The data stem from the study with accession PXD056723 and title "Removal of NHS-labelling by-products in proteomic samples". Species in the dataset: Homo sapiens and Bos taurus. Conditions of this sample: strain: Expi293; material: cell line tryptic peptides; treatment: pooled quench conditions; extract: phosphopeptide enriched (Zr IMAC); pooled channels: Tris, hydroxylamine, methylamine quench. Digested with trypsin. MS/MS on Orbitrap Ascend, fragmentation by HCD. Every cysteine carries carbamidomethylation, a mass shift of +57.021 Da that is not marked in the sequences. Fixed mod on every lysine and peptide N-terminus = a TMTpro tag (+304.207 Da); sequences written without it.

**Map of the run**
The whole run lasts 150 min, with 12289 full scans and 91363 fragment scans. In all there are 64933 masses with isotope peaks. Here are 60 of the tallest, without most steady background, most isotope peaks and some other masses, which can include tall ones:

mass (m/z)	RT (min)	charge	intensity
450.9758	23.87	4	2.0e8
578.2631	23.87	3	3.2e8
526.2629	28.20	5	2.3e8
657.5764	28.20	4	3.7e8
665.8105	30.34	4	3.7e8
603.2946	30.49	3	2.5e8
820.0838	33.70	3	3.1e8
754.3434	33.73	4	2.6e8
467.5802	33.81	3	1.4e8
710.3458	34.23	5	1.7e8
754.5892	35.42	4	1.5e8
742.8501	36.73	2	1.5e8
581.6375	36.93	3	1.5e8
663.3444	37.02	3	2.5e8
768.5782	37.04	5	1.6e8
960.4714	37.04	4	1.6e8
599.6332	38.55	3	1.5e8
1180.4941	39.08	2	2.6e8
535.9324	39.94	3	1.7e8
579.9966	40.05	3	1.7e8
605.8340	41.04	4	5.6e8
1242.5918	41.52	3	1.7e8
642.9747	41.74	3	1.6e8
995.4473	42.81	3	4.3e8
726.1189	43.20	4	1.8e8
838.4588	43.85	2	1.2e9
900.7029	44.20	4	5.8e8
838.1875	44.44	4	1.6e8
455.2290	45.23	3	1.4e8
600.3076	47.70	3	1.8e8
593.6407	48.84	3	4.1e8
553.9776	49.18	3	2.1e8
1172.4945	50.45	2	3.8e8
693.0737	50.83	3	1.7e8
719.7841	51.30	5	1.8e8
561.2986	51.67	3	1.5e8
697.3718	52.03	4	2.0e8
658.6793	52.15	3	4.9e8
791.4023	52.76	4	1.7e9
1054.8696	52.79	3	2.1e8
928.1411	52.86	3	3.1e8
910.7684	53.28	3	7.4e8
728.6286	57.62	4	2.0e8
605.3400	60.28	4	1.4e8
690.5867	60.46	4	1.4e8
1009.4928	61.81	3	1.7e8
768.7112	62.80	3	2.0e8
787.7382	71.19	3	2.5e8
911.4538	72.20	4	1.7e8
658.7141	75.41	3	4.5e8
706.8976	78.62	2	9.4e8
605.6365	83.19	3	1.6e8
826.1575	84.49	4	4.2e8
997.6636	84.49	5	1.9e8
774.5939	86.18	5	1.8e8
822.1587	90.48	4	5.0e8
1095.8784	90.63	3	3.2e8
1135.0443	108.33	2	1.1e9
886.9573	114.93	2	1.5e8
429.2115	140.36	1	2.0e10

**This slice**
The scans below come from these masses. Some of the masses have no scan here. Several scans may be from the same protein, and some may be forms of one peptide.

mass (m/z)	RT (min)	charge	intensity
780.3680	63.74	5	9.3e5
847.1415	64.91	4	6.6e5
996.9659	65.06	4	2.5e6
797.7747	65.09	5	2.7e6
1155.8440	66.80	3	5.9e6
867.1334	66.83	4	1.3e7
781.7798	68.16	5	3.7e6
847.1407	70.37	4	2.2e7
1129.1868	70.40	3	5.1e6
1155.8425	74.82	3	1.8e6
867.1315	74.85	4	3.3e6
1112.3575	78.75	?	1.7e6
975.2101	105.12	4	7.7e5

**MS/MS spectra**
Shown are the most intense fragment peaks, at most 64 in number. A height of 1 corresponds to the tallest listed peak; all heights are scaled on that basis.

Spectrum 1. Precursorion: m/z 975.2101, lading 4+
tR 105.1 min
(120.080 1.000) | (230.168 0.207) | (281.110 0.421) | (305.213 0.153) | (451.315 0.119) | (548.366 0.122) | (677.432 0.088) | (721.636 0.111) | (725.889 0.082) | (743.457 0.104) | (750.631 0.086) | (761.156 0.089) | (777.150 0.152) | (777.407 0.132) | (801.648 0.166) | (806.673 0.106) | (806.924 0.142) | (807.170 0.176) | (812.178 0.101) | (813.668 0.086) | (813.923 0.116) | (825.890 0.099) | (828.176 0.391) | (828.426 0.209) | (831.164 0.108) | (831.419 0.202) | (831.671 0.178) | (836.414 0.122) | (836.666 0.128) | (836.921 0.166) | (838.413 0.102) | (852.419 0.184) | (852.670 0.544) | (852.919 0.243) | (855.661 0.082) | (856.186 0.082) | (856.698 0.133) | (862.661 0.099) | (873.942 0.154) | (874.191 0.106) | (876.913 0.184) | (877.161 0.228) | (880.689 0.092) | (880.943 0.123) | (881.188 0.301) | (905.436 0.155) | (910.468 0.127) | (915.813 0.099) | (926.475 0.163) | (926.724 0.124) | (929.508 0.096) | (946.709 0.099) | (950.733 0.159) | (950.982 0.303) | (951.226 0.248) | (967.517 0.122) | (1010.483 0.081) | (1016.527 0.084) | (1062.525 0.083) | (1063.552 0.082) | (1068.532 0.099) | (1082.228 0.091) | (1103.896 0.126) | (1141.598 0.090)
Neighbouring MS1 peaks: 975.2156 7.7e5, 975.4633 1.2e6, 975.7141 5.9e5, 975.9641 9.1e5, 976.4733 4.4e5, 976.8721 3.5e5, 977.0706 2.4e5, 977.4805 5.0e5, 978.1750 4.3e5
Annotation:
* 451.315 = y1 +K
* 548.366 = y2 +P
* 967.517 = b12++
* 1141.598 = b15++ +SFN
* 1010.483 = y6-H3PO4
* 950.733 = prec-H3PO4++++
* 120.080 = imm(F)
* 305.213 = cleaved tag
* 950.982 = prec-H3PO4++++ M+1
* 951.226 = prec-H3PO4++++ M+2
Suggested sequence: KTAHNSEADLEESFNEHELEPS(+79.97)S(+79.97)PK
Confidence: 35%
Next best: KTAHNSEADLEES(+79.97)FNEHELEPSS(+79.97)PK 15%; none of these 50%
Positional isomers that this scan does not fully resolve.

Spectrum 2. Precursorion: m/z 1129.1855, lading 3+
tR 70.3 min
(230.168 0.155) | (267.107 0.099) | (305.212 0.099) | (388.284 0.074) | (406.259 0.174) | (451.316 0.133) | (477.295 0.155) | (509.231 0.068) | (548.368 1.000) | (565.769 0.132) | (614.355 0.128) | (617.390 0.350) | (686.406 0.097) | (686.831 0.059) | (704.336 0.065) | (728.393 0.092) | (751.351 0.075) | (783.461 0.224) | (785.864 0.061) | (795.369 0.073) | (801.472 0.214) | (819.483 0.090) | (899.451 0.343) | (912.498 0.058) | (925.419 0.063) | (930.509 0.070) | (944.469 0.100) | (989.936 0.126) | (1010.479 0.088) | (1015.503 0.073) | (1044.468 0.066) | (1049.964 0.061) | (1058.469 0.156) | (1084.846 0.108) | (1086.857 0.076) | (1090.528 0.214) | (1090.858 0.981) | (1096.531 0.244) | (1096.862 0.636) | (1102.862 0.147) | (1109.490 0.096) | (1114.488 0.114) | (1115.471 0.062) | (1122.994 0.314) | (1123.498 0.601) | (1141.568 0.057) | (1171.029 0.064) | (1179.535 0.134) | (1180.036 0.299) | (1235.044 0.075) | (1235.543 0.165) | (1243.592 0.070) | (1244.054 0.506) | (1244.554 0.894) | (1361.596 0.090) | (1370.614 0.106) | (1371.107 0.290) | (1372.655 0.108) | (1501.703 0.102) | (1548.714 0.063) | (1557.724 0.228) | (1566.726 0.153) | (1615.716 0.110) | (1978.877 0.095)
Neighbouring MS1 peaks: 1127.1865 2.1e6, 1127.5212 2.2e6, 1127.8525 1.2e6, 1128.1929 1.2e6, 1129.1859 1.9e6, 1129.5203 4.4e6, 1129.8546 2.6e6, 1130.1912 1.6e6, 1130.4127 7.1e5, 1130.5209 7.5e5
Annotation:
* 451.316 = y1 +K
* 548.368 = y2 +P
* 899.451 = y5 +PSS(+79.97)
* 1141.568 = y7 +LE
* 704.336 = y9++ +HE
* 406.259 = b1 +T
* 477.295 = b2 +A
* 614.355 = b3 +H
* 728.393 = b4 +N
* 944.469 = b6 +SE
* 1015.503 = b7 +A
* 565.769 = b8++ +D
* 1372.655 = b10 +LE
* 686.831 = b10++
* 1501.703 = b11 +E
* 751.351 = b11++
* 925.419 = b14++ +SFN
* 1978.877 = b15 +E
* 989.936 = b15++
* 1058.469 = b16++ +H
* 1122.994 = b17++ +E
* 1179.535 = b18++ +L
* 1244.054 = b19++ +E
* 617.390 = y3-H3PO4
* 801.472 = y5-H3PO4
* 930.509 = y6-H3PO4
* 1010.479 = y6-H2O
* 785.864 = b12-H2O++
* 1049.964 = b16-NH3++
* 1114.488 = b17-NH3++
* 1171.029 = b18-NH3++
* 1235.044 = b19-H2O++
* 1235.543 = b19-NH3++
* 1370.614 = b22-H3PO4++
* 1096.531 = prec-H3PO4+++
* 267.107 = int. EH
* 509.231 = int. EHEL
* 305.212 = cleaved tag
* 1096.862 = prec-H3PO4+++ M+1
* 1123.498 = b17++ M+1
* 1180.036 = b18++ M+1
* 1244.554 = b19++ M+1
* 1371.107 = b22-H3PO4++ M+1
Suggested sequence: TAHNSEADLEESFNEHELEPSS(+79.97)PK
Confidence: 98%
Next best: n/a

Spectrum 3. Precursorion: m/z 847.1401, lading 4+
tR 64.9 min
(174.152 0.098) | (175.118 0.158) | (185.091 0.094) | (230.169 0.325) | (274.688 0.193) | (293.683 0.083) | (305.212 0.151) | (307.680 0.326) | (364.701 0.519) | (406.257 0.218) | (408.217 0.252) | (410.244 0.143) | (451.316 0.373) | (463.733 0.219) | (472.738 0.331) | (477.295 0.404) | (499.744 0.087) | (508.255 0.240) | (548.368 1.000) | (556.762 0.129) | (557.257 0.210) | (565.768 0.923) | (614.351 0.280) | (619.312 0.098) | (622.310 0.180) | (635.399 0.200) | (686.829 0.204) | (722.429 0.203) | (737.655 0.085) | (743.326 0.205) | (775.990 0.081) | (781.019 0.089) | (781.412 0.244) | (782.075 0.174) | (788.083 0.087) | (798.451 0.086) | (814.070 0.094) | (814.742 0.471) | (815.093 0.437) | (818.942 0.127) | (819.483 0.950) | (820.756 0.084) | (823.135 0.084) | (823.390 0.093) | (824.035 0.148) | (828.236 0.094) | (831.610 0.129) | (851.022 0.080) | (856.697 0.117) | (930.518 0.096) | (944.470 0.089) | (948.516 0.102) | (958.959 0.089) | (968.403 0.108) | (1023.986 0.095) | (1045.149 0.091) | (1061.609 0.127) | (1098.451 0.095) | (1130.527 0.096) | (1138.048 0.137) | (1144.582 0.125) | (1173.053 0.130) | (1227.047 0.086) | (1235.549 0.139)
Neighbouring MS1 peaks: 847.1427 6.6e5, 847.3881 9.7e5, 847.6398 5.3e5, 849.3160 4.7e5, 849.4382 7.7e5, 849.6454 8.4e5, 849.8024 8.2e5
Same neutral mass as scan 2, in a different charge state, but 5 min earlier. A modification may sit on another residue here, which would move the fragments between the two sites. Recurring here: that scan's b1, b2, b3, b6, b8++, b10++, y1 and y2.
Annotation:
* 451.316 = y1 +K
* 548.368 = y2 +P
* 274.688 = y2++
* 635.399 = y3 +S
* 722.429 = y4 +S
* 819.483 = y5 +P
* 410.244 = y5++
* 948.516 = y6 +E
* 1061.609 = y7 +L
* 406.257 = b1 +T
* 477.295 = b2 +A
* 614.351 = b3 +H
* 307.680 = b3++
* 364.701 = b4++ +N
* 408.217 = b5++ +S
* 944.470 = b6 +E
* 472.738 = b6++
* 508.255 = b7++ +A
* 1130.527 = b8 +D
* 565.768 = b8++
* 622.310 = b9++ +L
* 686.829 = b10++ +E
* 1098.451 = b16++
* 930.518 = y6-H2O
* 463.733 = b6-H2O++
* 499.744 = b7-NH3++
* 556.762 = b8-H2O++
* 557.257 = b8-NH3++
* 185.091 = int. PS
* 305.212 = cleaved tag
Suggested sequence: TAHNSEADLEES(+79.97)FNEHELEPSSPK
Confidence: 99%
Next best: n/a

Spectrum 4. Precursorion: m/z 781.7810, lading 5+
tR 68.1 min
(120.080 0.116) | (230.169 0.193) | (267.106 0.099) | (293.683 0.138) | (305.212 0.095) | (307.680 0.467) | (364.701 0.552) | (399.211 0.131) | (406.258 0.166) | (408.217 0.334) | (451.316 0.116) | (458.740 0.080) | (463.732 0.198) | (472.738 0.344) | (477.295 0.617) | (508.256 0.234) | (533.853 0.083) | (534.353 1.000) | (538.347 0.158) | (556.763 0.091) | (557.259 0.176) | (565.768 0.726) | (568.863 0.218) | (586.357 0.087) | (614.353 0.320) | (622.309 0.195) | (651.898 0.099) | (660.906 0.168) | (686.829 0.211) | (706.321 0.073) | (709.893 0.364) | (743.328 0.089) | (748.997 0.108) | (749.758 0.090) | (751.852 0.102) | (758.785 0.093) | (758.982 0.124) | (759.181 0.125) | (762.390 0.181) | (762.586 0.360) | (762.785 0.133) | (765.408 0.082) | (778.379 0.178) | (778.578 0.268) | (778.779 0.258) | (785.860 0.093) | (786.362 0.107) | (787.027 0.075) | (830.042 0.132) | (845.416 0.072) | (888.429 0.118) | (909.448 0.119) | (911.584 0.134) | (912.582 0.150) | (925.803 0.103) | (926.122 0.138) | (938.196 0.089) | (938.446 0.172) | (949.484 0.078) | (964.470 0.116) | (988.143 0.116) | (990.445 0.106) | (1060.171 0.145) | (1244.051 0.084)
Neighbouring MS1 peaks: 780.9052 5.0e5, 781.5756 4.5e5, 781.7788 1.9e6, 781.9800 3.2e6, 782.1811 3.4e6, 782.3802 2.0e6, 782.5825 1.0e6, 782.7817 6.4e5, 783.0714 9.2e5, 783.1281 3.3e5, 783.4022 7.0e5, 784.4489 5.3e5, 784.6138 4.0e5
Against scan 2, this peptide measures about 519.33 Da heavier. Shared peaks include that scan's b1, b2, b3, b8++, b10++, b19++ and y1.
Annotation:
* 451.316 = y1 +K
* 538.347 = y2 +S
* 534.353 = y4++ +PK
* 709.893 = y7++ +PSS(+79.97)
* 406.258 = b1 +T
* 477.295 = b2 +A
* 614.353 = b3 +H
* 307.680 = b3++
* 364.701 = b4++ +N
* 408.217 = b5++ +S
* 472.738 = b6++ +E
* 508.256 = b7++ +A
* 565.768 = b8++ +D
* 622.309 = b9++ +L
* 686.829 = b10++ +E
* 748.997 = b17+++
* 1244.051 = b19++ +LE
* 568.863 = y5-H3PO4++
* 660.906 = y7-H3PO4++
* 765.408 = y8-H2O++
* 399.211 = b5-H2O++
* 463.732 = b6-H2O++
* 556.763 = b8-H2O++
* 557.259 = b8-NH3++
* 785.860 = b12-H2O++
* 786.362 = b12-NH3++
* 586.357 = a3
* 778.379 = prec-NH3^5
* 267.106 = int. EH
* 120.080 = imm(F)
* 305.212 = cleaved tag
* 778.578 = prec-NH3^5 M+1
* 778.779 = prec-NH3^5 M+2
Suggested sequence: TAHNSEADLEESFNEHELEPSS(+79.97)PKSK
Confidence: 95%
Next best: n/a

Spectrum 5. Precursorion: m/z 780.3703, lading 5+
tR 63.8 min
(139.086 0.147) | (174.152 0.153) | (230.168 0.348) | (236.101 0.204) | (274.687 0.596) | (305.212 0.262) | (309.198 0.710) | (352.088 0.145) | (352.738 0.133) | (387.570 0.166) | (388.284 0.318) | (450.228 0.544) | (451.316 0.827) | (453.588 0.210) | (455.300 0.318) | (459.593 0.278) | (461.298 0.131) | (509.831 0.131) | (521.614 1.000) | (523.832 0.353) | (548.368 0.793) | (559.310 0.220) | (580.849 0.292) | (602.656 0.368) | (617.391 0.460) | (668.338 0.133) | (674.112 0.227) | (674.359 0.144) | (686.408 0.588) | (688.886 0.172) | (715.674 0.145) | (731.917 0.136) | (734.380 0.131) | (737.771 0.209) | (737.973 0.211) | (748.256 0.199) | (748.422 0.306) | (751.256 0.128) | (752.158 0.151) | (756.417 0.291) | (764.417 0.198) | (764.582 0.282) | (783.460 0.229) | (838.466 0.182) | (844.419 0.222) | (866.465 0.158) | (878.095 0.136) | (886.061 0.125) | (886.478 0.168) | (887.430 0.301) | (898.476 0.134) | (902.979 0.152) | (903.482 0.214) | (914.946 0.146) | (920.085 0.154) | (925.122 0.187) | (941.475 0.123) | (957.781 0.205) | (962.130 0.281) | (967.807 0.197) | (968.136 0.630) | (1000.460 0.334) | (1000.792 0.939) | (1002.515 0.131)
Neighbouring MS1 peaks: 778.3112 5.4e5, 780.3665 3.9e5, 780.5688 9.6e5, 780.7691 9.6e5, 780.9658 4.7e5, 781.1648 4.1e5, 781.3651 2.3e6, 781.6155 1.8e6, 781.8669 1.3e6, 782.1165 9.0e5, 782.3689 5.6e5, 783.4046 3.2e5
Against scan 3, this peptide measures about 512.28 Da heavier. The peaks in common include scan 3's y1, y2 and y2++.
Annotation:
* 451.316 = y1 +K
* 548.368 = y2 +P
* 274.687 = y2++
* 450.228 = y5++ +PSS(+79.97)
* 455.300 = b3++ +KTA
* 523.832 = b4++ +H
* 580.849 = b5++ +N
* 387.570 = b5+++
* 688.886 = b7++ +SE
* 459.593 = b7+++
* 521.614 = b9+++ +AD
* 838.466 = b10++ +L
* 559.310 = b10+++
* 902.979 = b11++ +E
* 1000.460 = b20+++
* 617.391 = y3-H3PO4
* 309.198 = y3-H3PO4++
* 352.088 = int. PSS(+79.97)
* 305.212 = cleaved tag
* 903.482 = b11++ M+1
* 1000.792 = b20+++ M+1
Suggested sequence: KTAHNSEADLEES(+79.97)FNEHELEPSS(+79.97)PK
Confidence: 70%
Next best: KTAHNSEADLEESFNEHELEPS(+79.97)S(+79.97)PK 15%
Positional isomers that this scan does not fully resolve.

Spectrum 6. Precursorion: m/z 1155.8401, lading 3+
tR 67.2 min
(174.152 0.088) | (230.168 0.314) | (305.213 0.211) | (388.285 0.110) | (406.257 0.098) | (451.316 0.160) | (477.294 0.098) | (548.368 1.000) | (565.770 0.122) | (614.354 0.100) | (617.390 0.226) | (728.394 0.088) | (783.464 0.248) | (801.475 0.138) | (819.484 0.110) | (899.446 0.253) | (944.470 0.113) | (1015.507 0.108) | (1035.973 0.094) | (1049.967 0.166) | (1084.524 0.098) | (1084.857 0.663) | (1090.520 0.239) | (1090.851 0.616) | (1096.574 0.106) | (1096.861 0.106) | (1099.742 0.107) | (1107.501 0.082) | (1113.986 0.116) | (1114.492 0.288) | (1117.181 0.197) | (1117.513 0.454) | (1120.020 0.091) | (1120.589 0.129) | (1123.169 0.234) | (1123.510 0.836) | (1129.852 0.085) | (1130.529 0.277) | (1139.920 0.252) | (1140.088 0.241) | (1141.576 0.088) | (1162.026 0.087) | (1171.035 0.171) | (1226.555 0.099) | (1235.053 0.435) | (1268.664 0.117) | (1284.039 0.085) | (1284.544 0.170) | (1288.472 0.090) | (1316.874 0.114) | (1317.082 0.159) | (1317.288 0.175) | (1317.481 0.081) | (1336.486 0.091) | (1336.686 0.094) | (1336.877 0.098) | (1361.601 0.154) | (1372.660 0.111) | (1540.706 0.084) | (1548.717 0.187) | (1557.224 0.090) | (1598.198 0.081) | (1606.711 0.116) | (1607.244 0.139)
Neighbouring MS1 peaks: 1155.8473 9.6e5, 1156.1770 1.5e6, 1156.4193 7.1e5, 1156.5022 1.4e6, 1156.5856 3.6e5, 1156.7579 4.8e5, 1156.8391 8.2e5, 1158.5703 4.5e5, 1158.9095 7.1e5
Against scan 2, the neutral mass is about 79.96 Da heavier. Recurring here: scan 2's b6, b7, b8++, b10, y1, y2, y5 and y7. Moved by the same mass, divided by the ion's charge: that scan's b19++ to 1284.039.
Annotation:
* 451.316 = y1 +K
* 548.368 = y2 +P
* 899.446 = y5 +PSS(+79.97)
* 1141.576 = y7 +LE
* 406.257 = b1 +T
* 477.294 = b2 +A
* 614.354 = b3 +H
* 728.394 = b4 +N
* 944.470 = b6 +SE
* 1015.507 = b7 +A
* 1130.529 = b8 +D
* 565.770 = b8++
* 1372.660 = b10 +LE
* 1284.039 = b19++
* 617.390 = y3-H3PO4
* 801.475 = y5-H3PO4
* 1113.986 = b17-H3PO4++
* 1235.053 = b19-H3PO4++
* 1123.169 = prec-H3PO4+++
* 305.213 = cleaved tag
* 1114.492 = b17-H3PO4++ M+1
* 1123.510 = prec-H3PO4+++ M+1
* 1284.544 = b19++ M+1
Suggested sequence: TAHNSEADLEES(+79.97)FNEHELEPSS(+79.97)PK
Confidence: 98%
Next best: n/a

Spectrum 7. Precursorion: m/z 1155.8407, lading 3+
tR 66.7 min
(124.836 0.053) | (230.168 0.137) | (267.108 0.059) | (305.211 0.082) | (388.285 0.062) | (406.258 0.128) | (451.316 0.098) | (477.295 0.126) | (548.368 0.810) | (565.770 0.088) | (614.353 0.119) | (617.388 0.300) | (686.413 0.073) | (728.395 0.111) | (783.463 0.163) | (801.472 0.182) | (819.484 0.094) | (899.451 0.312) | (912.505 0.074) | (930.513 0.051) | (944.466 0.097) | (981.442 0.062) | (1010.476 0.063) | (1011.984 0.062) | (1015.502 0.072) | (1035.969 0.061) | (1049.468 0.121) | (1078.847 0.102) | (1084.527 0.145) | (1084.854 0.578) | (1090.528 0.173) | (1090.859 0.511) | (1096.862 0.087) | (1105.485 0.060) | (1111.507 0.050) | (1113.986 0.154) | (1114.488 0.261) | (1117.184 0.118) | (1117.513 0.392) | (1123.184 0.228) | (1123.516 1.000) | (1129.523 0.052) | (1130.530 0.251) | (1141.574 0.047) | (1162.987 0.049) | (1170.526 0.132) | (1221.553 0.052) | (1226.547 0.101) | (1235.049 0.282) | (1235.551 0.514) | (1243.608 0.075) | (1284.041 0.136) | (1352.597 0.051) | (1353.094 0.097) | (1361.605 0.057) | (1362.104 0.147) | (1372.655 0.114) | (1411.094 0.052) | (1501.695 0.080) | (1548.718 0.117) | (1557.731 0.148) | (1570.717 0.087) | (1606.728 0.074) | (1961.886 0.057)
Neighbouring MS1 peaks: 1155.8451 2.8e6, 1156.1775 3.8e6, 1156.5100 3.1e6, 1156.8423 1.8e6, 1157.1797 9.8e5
Same precursor as scan 6 and at about the same time. The peaks in common include scan 6's b8, b8++, b10, b19++, y1, y2, y5 and y7.
Annotation:
* 451.316 = y1 +K
* 548.368 = y2 +P
* 899.451 = y5 +PSS(+79.97)
* 1141.574 = y7 +LE
* 406.258 = b1 +T
* 477.295 = b2 +A
* 614.353 = b3 +H
* 728.395 = b4 +N
* 944.466 = b6 +SE
* 1015.502 = b7 +A
* 1130.530 = b8 +D
* 565.770 = b8++
* 1243.608 = b9 +L
* 1372.655 = b10 +E
* 1501.695 = b11 +E
* 1284.041 = b19++
* 617.388 = y3-H3PO4
* 801.472 = y5-H3PO4
* 930.513 = y6-H3PO4
* 1010.476 = y6-H2O
* 1570.717 = b12-H3PO4
* 1049.468 = b16-H3PO4++
* 1113.986 = b17-H3PO4++
* 1170.526 = b18-H3PO4++
* 1235.049 = b19-H3PO4++
* 1123.184 = prec-H3PO4+++
* 267.108 = int. EH
* 305.211 = cleaved tag
* 1114.488 = b17-H3PO4++ M+1
* 1235.551 = b19-H3PO4++ M+1
Suggested sequence: TAHNSEADLEES(+79.97)FNEHELEPSS(+79.97)PK
Confidence: 98%
Next best: n/a

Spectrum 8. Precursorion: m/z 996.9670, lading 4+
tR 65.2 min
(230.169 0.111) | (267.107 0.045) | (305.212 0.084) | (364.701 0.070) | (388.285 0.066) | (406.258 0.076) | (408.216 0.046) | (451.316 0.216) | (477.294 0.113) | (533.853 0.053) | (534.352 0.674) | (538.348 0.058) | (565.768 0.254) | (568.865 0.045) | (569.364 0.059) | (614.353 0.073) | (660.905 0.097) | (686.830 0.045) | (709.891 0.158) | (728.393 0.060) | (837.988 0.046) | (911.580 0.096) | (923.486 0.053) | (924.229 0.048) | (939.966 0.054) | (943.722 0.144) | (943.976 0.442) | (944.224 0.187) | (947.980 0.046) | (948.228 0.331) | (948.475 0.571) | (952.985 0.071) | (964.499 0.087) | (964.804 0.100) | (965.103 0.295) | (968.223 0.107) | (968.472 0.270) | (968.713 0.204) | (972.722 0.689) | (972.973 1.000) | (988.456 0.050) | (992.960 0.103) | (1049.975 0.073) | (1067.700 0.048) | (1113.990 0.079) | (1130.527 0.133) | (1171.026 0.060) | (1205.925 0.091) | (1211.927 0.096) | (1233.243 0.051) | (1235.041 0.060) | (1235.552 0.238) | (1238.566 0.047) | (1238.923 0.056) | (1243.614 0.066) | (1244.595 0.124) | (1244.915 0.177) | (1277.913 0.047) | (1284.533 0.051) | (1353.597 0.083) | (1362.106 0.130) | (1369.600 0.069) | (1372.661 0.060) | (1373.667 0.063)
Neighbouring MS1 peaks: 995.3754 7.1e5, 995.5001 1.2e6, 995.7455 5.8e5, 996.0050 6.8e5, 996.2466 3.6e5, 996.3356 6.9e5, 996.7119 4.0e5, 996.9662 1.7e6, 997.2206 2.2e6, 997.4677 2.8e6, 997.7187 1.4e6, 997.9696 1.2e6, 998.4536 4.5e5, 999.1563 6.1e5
Against scan 4, this peptide measures about 79.97 Da heavier. Shared peaks include that scan's b4++, b5++, b8++, b10++, y1, y2, y4++ and y7++.
Annotation:
* 451.316 = y1 +K
* 538.348 = y2 +S
* 1067.700 = y4 +PK
* 534.352 = y4++
* 709.891 = y7++ +PSS(+79.97)
* 406.258 = b1 +T
* 477.294 = b2 +A
* 614.353 = b3 +H
* 728.393 = b4 +N
* 364.701 = b4++
* 408.216 = b5++ +S
* 1130.527 = b8 +EAD
* 565.768 = b8++
* 1243.614 = b9 +L
* 1372.661 = b10 +E
* 686.830 = b10++
* 568.865 = y5-H3PO4++
* 660.905 = y7-H3PO4++
* 1113.990 = b17-H3PO4++
* 1235.041 = b19-H3PO4++
* 968.472 = int. PSS(+79.97)PKS
* 305.212 = cleaved tag
* 569.364 = y5-H3PO4++ M+1
* 1373.667 = b10 M+1
Suggested sequence: TAHNSEADLEES(+79.97)FNEHELEPSS(+79.97)PKSK
Confidence: 98%
Next best: n/a

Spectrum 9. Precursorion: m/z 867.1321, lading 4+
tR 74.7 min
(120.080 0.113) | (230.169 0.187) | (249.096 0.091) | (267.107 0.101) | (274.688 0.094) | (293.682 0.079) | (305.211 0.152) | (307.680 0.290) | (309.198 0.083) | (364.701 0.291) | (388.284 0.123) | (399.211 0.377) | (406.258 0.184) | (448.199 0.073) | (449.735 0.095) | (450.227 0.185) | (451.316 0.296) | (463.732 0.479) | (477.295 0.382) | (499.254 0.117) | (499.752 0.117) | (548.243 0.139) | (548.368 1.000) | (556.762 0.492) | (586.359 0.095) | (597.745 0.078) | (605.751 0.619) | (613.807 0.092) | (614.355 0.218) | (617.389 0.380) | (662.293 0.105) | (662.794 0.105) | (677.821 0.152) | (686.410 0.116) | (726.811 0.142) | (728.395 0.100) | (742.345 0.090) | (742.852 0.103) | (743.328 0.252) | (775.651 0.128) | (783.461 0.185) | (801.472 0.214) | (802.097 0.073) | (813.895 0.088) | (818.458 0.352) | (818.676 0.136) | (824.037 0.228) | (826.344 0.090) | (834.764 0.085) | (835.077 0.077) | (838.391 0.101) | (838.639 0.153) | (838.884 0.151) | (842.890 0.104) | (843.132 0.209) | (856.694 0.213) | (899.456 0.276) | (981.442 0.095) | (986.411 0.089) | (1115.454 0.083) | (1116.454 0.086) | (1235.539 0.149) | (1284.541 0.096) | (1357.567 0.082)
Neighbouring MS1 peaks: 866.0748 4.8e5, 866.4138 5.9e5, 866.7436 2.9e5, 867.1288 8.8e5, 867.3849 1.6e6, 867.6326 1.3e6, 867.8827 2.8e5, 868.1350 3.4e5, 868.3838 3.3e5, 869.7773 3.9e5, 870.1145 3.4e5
Same neutral mass as scan 6, at another charge, but 7 min later. A modification may sit on another residue here, which would move the fragments between the two sites. The peaks in common include scan 6's b1, b2, b3, b4, y1, y2 and y5.
Annotation:
* 451.316 = y1 +K
* 548.368 = y2 +P
* 274.688 = y2++
* 899.456 = y5 +PSS(+79.97)
* 450.227 = y5++
* 406.258 = b1 +T
* 477.295 = b2 +A
* 614.355 = b3 +H
* 307.680 = b3++
* 728.395 = b4 +N
* 364.701 = b4++
* 448.199 = b5++ +S(+79.97)
* 548.243 = b7++ +EA
* 605.751 = b8++ +D
* 662.293 = b9++ +L
* 726.811 = b10++ +E
* 775.651 = b17+++
* 617.389 = y3-H3PO4
* 309.198 = y3-H3PO4++
* 801.472 = y5-H3PO4
* 399.211 = b5-H3PO4++
* 463.732 = b6-H3PO4++
* 499.254 = b7-H3PO4++
* 556.762 = b8-H3PO4++
* 677.821 = b10-H3PO4++
* 742.345 = b11-H3PO4++
* 826.344 = b12-NH3++
* 586.359 = a3
* 249.096 = int. EH-H2O
* 267.107 = int. EH
* 120.080 = imm(F)
* 305.211 = cleaved tag
* 499.752 = b7-H3PO4++ M+1
* 662.794 = b9++ M+1
* 742.852 = b11-H3PO4++ M+1
Suggested sequence: TAHNS(+79.97)EADLEESFNEHELEPSS(+79.97)PK
Confidence: 99%
Next best: n/a

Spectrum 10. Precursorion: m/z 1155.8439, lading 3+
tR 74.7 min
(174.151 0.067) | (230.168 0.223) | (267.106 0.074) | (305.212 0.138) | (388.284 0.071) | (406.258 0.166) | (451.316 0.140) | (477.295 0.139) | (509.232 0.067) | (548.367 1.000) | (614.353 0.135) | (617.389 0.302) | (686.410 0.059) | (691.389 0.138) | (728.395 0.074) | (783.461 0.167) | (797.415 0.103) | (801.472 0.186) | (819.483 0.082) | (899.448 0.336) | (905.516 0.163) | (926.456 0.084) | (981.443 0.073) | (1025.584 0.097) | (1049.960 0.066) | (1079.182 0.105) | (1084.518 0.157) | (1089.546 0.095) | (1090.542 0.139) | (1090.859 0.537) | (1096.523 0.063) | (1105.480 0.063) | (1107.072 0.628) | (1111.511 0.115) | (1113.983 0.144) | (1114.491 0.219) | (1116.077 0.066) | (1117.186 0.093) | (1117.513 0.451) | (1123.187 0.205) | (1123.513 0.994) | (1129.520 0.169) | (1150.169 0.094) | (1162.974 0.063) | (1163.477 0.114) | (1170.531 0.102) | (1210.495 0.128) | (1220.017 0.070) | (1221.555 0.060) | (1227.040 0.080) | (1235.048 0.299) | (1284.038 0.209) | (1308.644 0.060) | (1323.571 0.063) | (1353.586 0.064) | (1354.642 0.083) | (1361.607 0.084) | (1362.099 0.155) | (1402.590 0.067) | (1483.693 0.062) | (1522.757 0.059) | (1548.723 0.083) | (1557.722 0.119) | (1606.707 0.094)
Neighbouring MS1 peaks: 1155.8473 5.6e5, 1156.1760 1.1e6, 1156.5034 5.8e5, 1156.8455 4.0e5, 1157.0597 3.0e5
The same precursor as scan 7, but 8 min later. A modification may sit on another residue here, which would move the fragments between the two sites. Recurring here: that scan's b1, b2, b3, b4, b19++, y1, y2 and y5.
Annotation:
* 451.316 = y1 +K
* 548.367 = y2 +P
* 899.448 = y5 +PSS(+79.97)
* 1221.555 = y18++
* 406.258 = b1 +T
* 477.295 = b2 +A
* 614.353 = b3 +H
* 728.395 = b4 +N
* 1210.495 = b8
* 1323.571 = b9 +L
* 1162.974 = b17++
* 1284.038 = b19++ +LE
* 617.389 = y3-H3PO4
* 801.472 = y5-H3PO4
* 797.415 = b5-H3PO4
* 926.456 = b6-H3PO4
* 1354.642 = b10-H3PO4
* 1483.693 = b11-H3PO4
* 1113.983 = b17-H3PO4++
* 1170.531 = b18-H3PO4++
* 1235.048 = b19-H3PO4++
* 1123.187 = prec-H3PO4+++
* 1150.169 = prec-NH3+++
* 509.232 = int. EHEL
* 305.212 = cleaved tag
* 1114.491 = b17-H3PO4++ M+1
* 1163.477 = b17++ M+1
Suggested sequence: TAHNS(+79.97)EADLEESFNEHELEPSS(+79.97)PK
Confidence: 98%
Next best: n/a

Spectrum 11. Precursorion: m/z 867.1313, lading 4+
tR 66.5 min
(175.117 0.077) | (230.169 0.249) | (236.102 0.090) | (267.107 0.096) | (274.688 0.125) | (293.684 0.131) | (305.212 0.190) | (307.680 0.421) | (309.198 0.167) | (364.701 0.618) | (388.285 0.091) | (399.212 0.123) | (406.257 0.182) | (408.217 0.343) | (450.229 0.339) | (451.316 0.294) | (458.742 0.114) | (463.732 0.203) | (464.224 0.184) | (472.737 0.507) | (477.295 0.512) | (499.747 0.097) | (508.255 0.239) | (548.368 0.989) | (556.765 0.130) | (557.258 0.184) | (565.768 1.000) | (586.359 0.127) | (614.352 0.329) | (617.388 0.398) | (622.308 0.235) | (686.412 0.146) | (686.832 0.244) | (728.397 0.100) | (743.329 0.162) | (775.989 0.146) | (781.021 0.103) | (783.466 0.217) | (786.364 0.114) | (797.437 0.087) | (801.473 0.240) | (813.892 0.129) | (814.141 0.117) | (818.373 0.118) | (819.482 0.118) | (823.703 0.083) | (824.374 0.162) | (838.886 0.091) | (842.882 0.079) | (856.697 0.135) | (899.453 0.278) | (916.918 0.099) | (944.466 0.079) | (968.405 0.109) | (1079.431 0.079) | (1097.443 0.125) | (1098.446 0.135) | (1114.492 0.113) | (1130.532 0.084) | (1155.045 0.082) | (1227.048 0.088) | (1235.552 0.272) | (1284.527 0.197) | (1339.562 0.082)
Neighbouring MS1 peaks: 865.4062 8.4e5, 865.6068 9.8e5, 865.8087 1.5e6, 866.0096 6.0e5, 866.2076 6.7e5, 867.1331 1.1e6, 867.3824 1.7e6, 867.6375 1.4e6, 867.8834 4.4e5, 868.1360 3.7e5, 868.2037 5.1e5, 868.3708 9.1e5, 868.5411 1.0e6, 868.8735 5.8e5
Same neutral mass as scan 6, at another charge. The peaks in common include scan 6's b3, b4, b6, b8, b8++, y1, y2 and y5.
Annotation:
* 451.316 = y1 +K
* 548.368 = y2 +P
* 274.688 = y2++
* 899.453 = y5 +PSS(+79.97)
* 450.229 = y5++
* 406.257 = b1 +T
* 477.295 = b2 +A
* 614.352 = b3 +H
* 307.680 = b3++
* 728.397 = b4 +N
* 364.701 = b4++
* 408.217 = b5++ +S
* 944.466 = b6 +E
* 472.737 = b6++
* 508.255 = b7++ +A
* 1130.532 = b8 +D
* 565.768 = b8++
* 622.308 = b9++ +L
* 686.832 = b10++ +E
* 1098.446 = b16++
* 617.388 = y3-H3PO4
* 309.198 = y3-H3PO4++
* 801.473 = y5-H3PO4
* 399.212 = b5-H2O++
* 463.732 = b6-H2O++
* 464.224 = b6-NH3++
* 499.747 = b7-NH3++
* 556.765 = b8-H2O++
* 557.258 = b8-NH3++
* 586.359 = a3
* 267.107 = int. EH
* 305.212 = cleaved tag
Suggested sequence: TAHNSEADLEES(+79.97)FNEHELEPSS(+79.97)PK
Confidence: 99%
Next best: n/a

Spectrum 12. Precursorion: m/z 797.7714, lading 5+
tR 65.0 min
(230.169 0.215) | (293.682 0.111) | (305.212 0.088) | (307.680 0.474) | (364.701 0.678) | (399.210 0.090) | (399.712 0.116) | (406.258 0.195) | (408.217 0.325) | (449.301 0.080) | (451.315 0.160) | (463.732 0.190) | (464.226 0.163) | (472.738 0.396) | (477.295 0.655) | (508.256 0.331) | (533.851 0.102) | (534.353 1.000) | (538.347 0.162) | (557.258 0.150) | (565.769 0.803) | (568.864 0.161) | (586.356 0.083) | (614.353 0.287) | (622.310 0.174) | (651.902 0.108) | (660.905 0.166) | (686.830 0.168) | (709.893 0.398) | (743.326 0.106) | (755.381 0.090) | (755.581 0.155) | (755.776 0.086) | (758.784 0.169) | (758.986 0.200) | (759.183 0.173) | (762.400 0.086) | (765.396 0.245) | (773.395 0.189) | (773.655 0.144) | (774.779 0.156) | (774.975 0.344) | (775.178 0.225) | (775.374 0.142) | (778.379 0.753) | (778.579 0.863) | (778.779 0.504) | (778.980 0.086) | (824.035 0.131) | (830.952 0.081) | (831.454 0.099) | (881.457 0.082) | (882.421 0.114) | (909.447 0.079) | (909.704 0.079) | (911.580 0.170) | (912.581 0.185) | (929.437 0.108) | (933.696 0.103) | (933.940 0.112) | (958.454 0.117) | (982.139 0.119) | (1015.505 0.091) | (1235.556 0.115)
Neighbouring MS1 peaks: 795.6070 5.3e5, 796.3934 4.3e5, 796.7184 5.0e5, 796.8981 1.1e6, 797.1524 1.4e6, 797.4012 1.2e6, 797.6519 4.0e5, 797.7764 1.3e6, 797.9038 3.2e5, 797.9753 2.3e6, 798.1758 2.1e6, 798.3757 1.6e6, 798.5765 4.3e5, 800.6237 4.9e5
The same neutral mass as scan 8, in a different charge state and at about the same time. The peaks in common include scan 8's b4++, b5++, b8++, b10++, y1, y2, y4++ and y7++.
Annotation:
* 451.315 = y1 +K
* 538.347 = y2 +S
* 534.353 = y4++ +PK
* 709.893 = y7++ +PSS(+79.97)
* 830.952 = y9++ +LE
* 406.258 = b1 +T
* 477.295 = b2 +A
* 614.353 = b3 +H
* 307.680 = b3++
* 364.701 = b4++ +N
* 408.217 = b5++ +S
* 472.738 = b6++ +E
* 1015.505 = b7 +A
* 508.256 = b7++
* 565.769 = b8++ +D
* 622.310 = b9++ +L
* 686.830 = b10++ +E
* 568.864 = y5-H3PO4++
* 660.905 = y7-H3PO4++
* 399.210 = b5-H2O++
* 463.732 = b6-H2O++
* 464.226 = b6-NH3++
* 557.258 = b8-NH3++
* 449.301 = a2
* 586.356 = a3
* 305.212 = cleaved tag
* 831.454 = y9++ M+1
Suggested sequence: TAHNSEADLEES(+79.97)FNEHELEPSS(+79.97)PKSK
Confidence: 95%
Next best: n/a

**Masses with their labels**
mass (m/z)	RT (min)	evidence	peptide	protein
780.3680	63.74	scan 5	KTAHNSEADLEES(+79.97)FNEHELEPSS(+79.97)PK (site uncertain)	PHF6
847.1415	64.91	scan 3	TAHNSEADLEES(+79.97)FNEHELEPSSPK	PHF6
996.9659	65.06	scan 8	TAHNSEADLEES(+79.97)FNEHELEPSS(+79.97)PKSK	PHF6
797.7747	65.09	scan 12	TAHNSEADLEES(+79.97)FNEHELEPSS(+79.97)PKSK	PHF6
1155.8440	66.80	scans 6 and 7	TAHNSEADLEES(+79.97)FNEHELEPSS(+79.97)PK	PHF6
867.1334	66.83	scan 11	TAHNSEADLEES(+79.97)FNEHELEPSS(+79.97)PK	PHF6
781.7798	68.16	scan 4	TAHNSEADLEESFNEHELEPSS(+79.97)PKSK	PHF6
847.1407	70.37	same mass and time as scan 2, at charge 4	TAHNSEADLEESFNEHELEPSS(+79.97)PK	PHF6
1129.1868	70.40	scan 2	TAHNSEADLEESFNEHELEPSS(+79.97)PK	PHF6
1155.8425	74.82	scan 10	TAHNS(+79.97)EADLEESFNEHELEPSS(+79.97)PK	PHF6
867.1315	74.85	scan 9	TAHNS(+79.97)EADLEESFNEHELEPSS(+79.97)PK	PHF6
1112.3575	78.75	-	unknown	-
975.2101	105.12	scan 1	KTAHNSEADLEESFNEHELEPS(+79.97)S(+79.97)PK (only a guess)	PHF6, if the peptide is right

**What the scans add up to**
- Scans 2, 3, 4, 5, 6, 7, 8, 9, 10, 11 and 12: 3 peptides of PHD finger protein 6 (PHF6, Q8IWS0). These scans cover residues 133-159 of its 365 residues. Scan 1 may belong here too.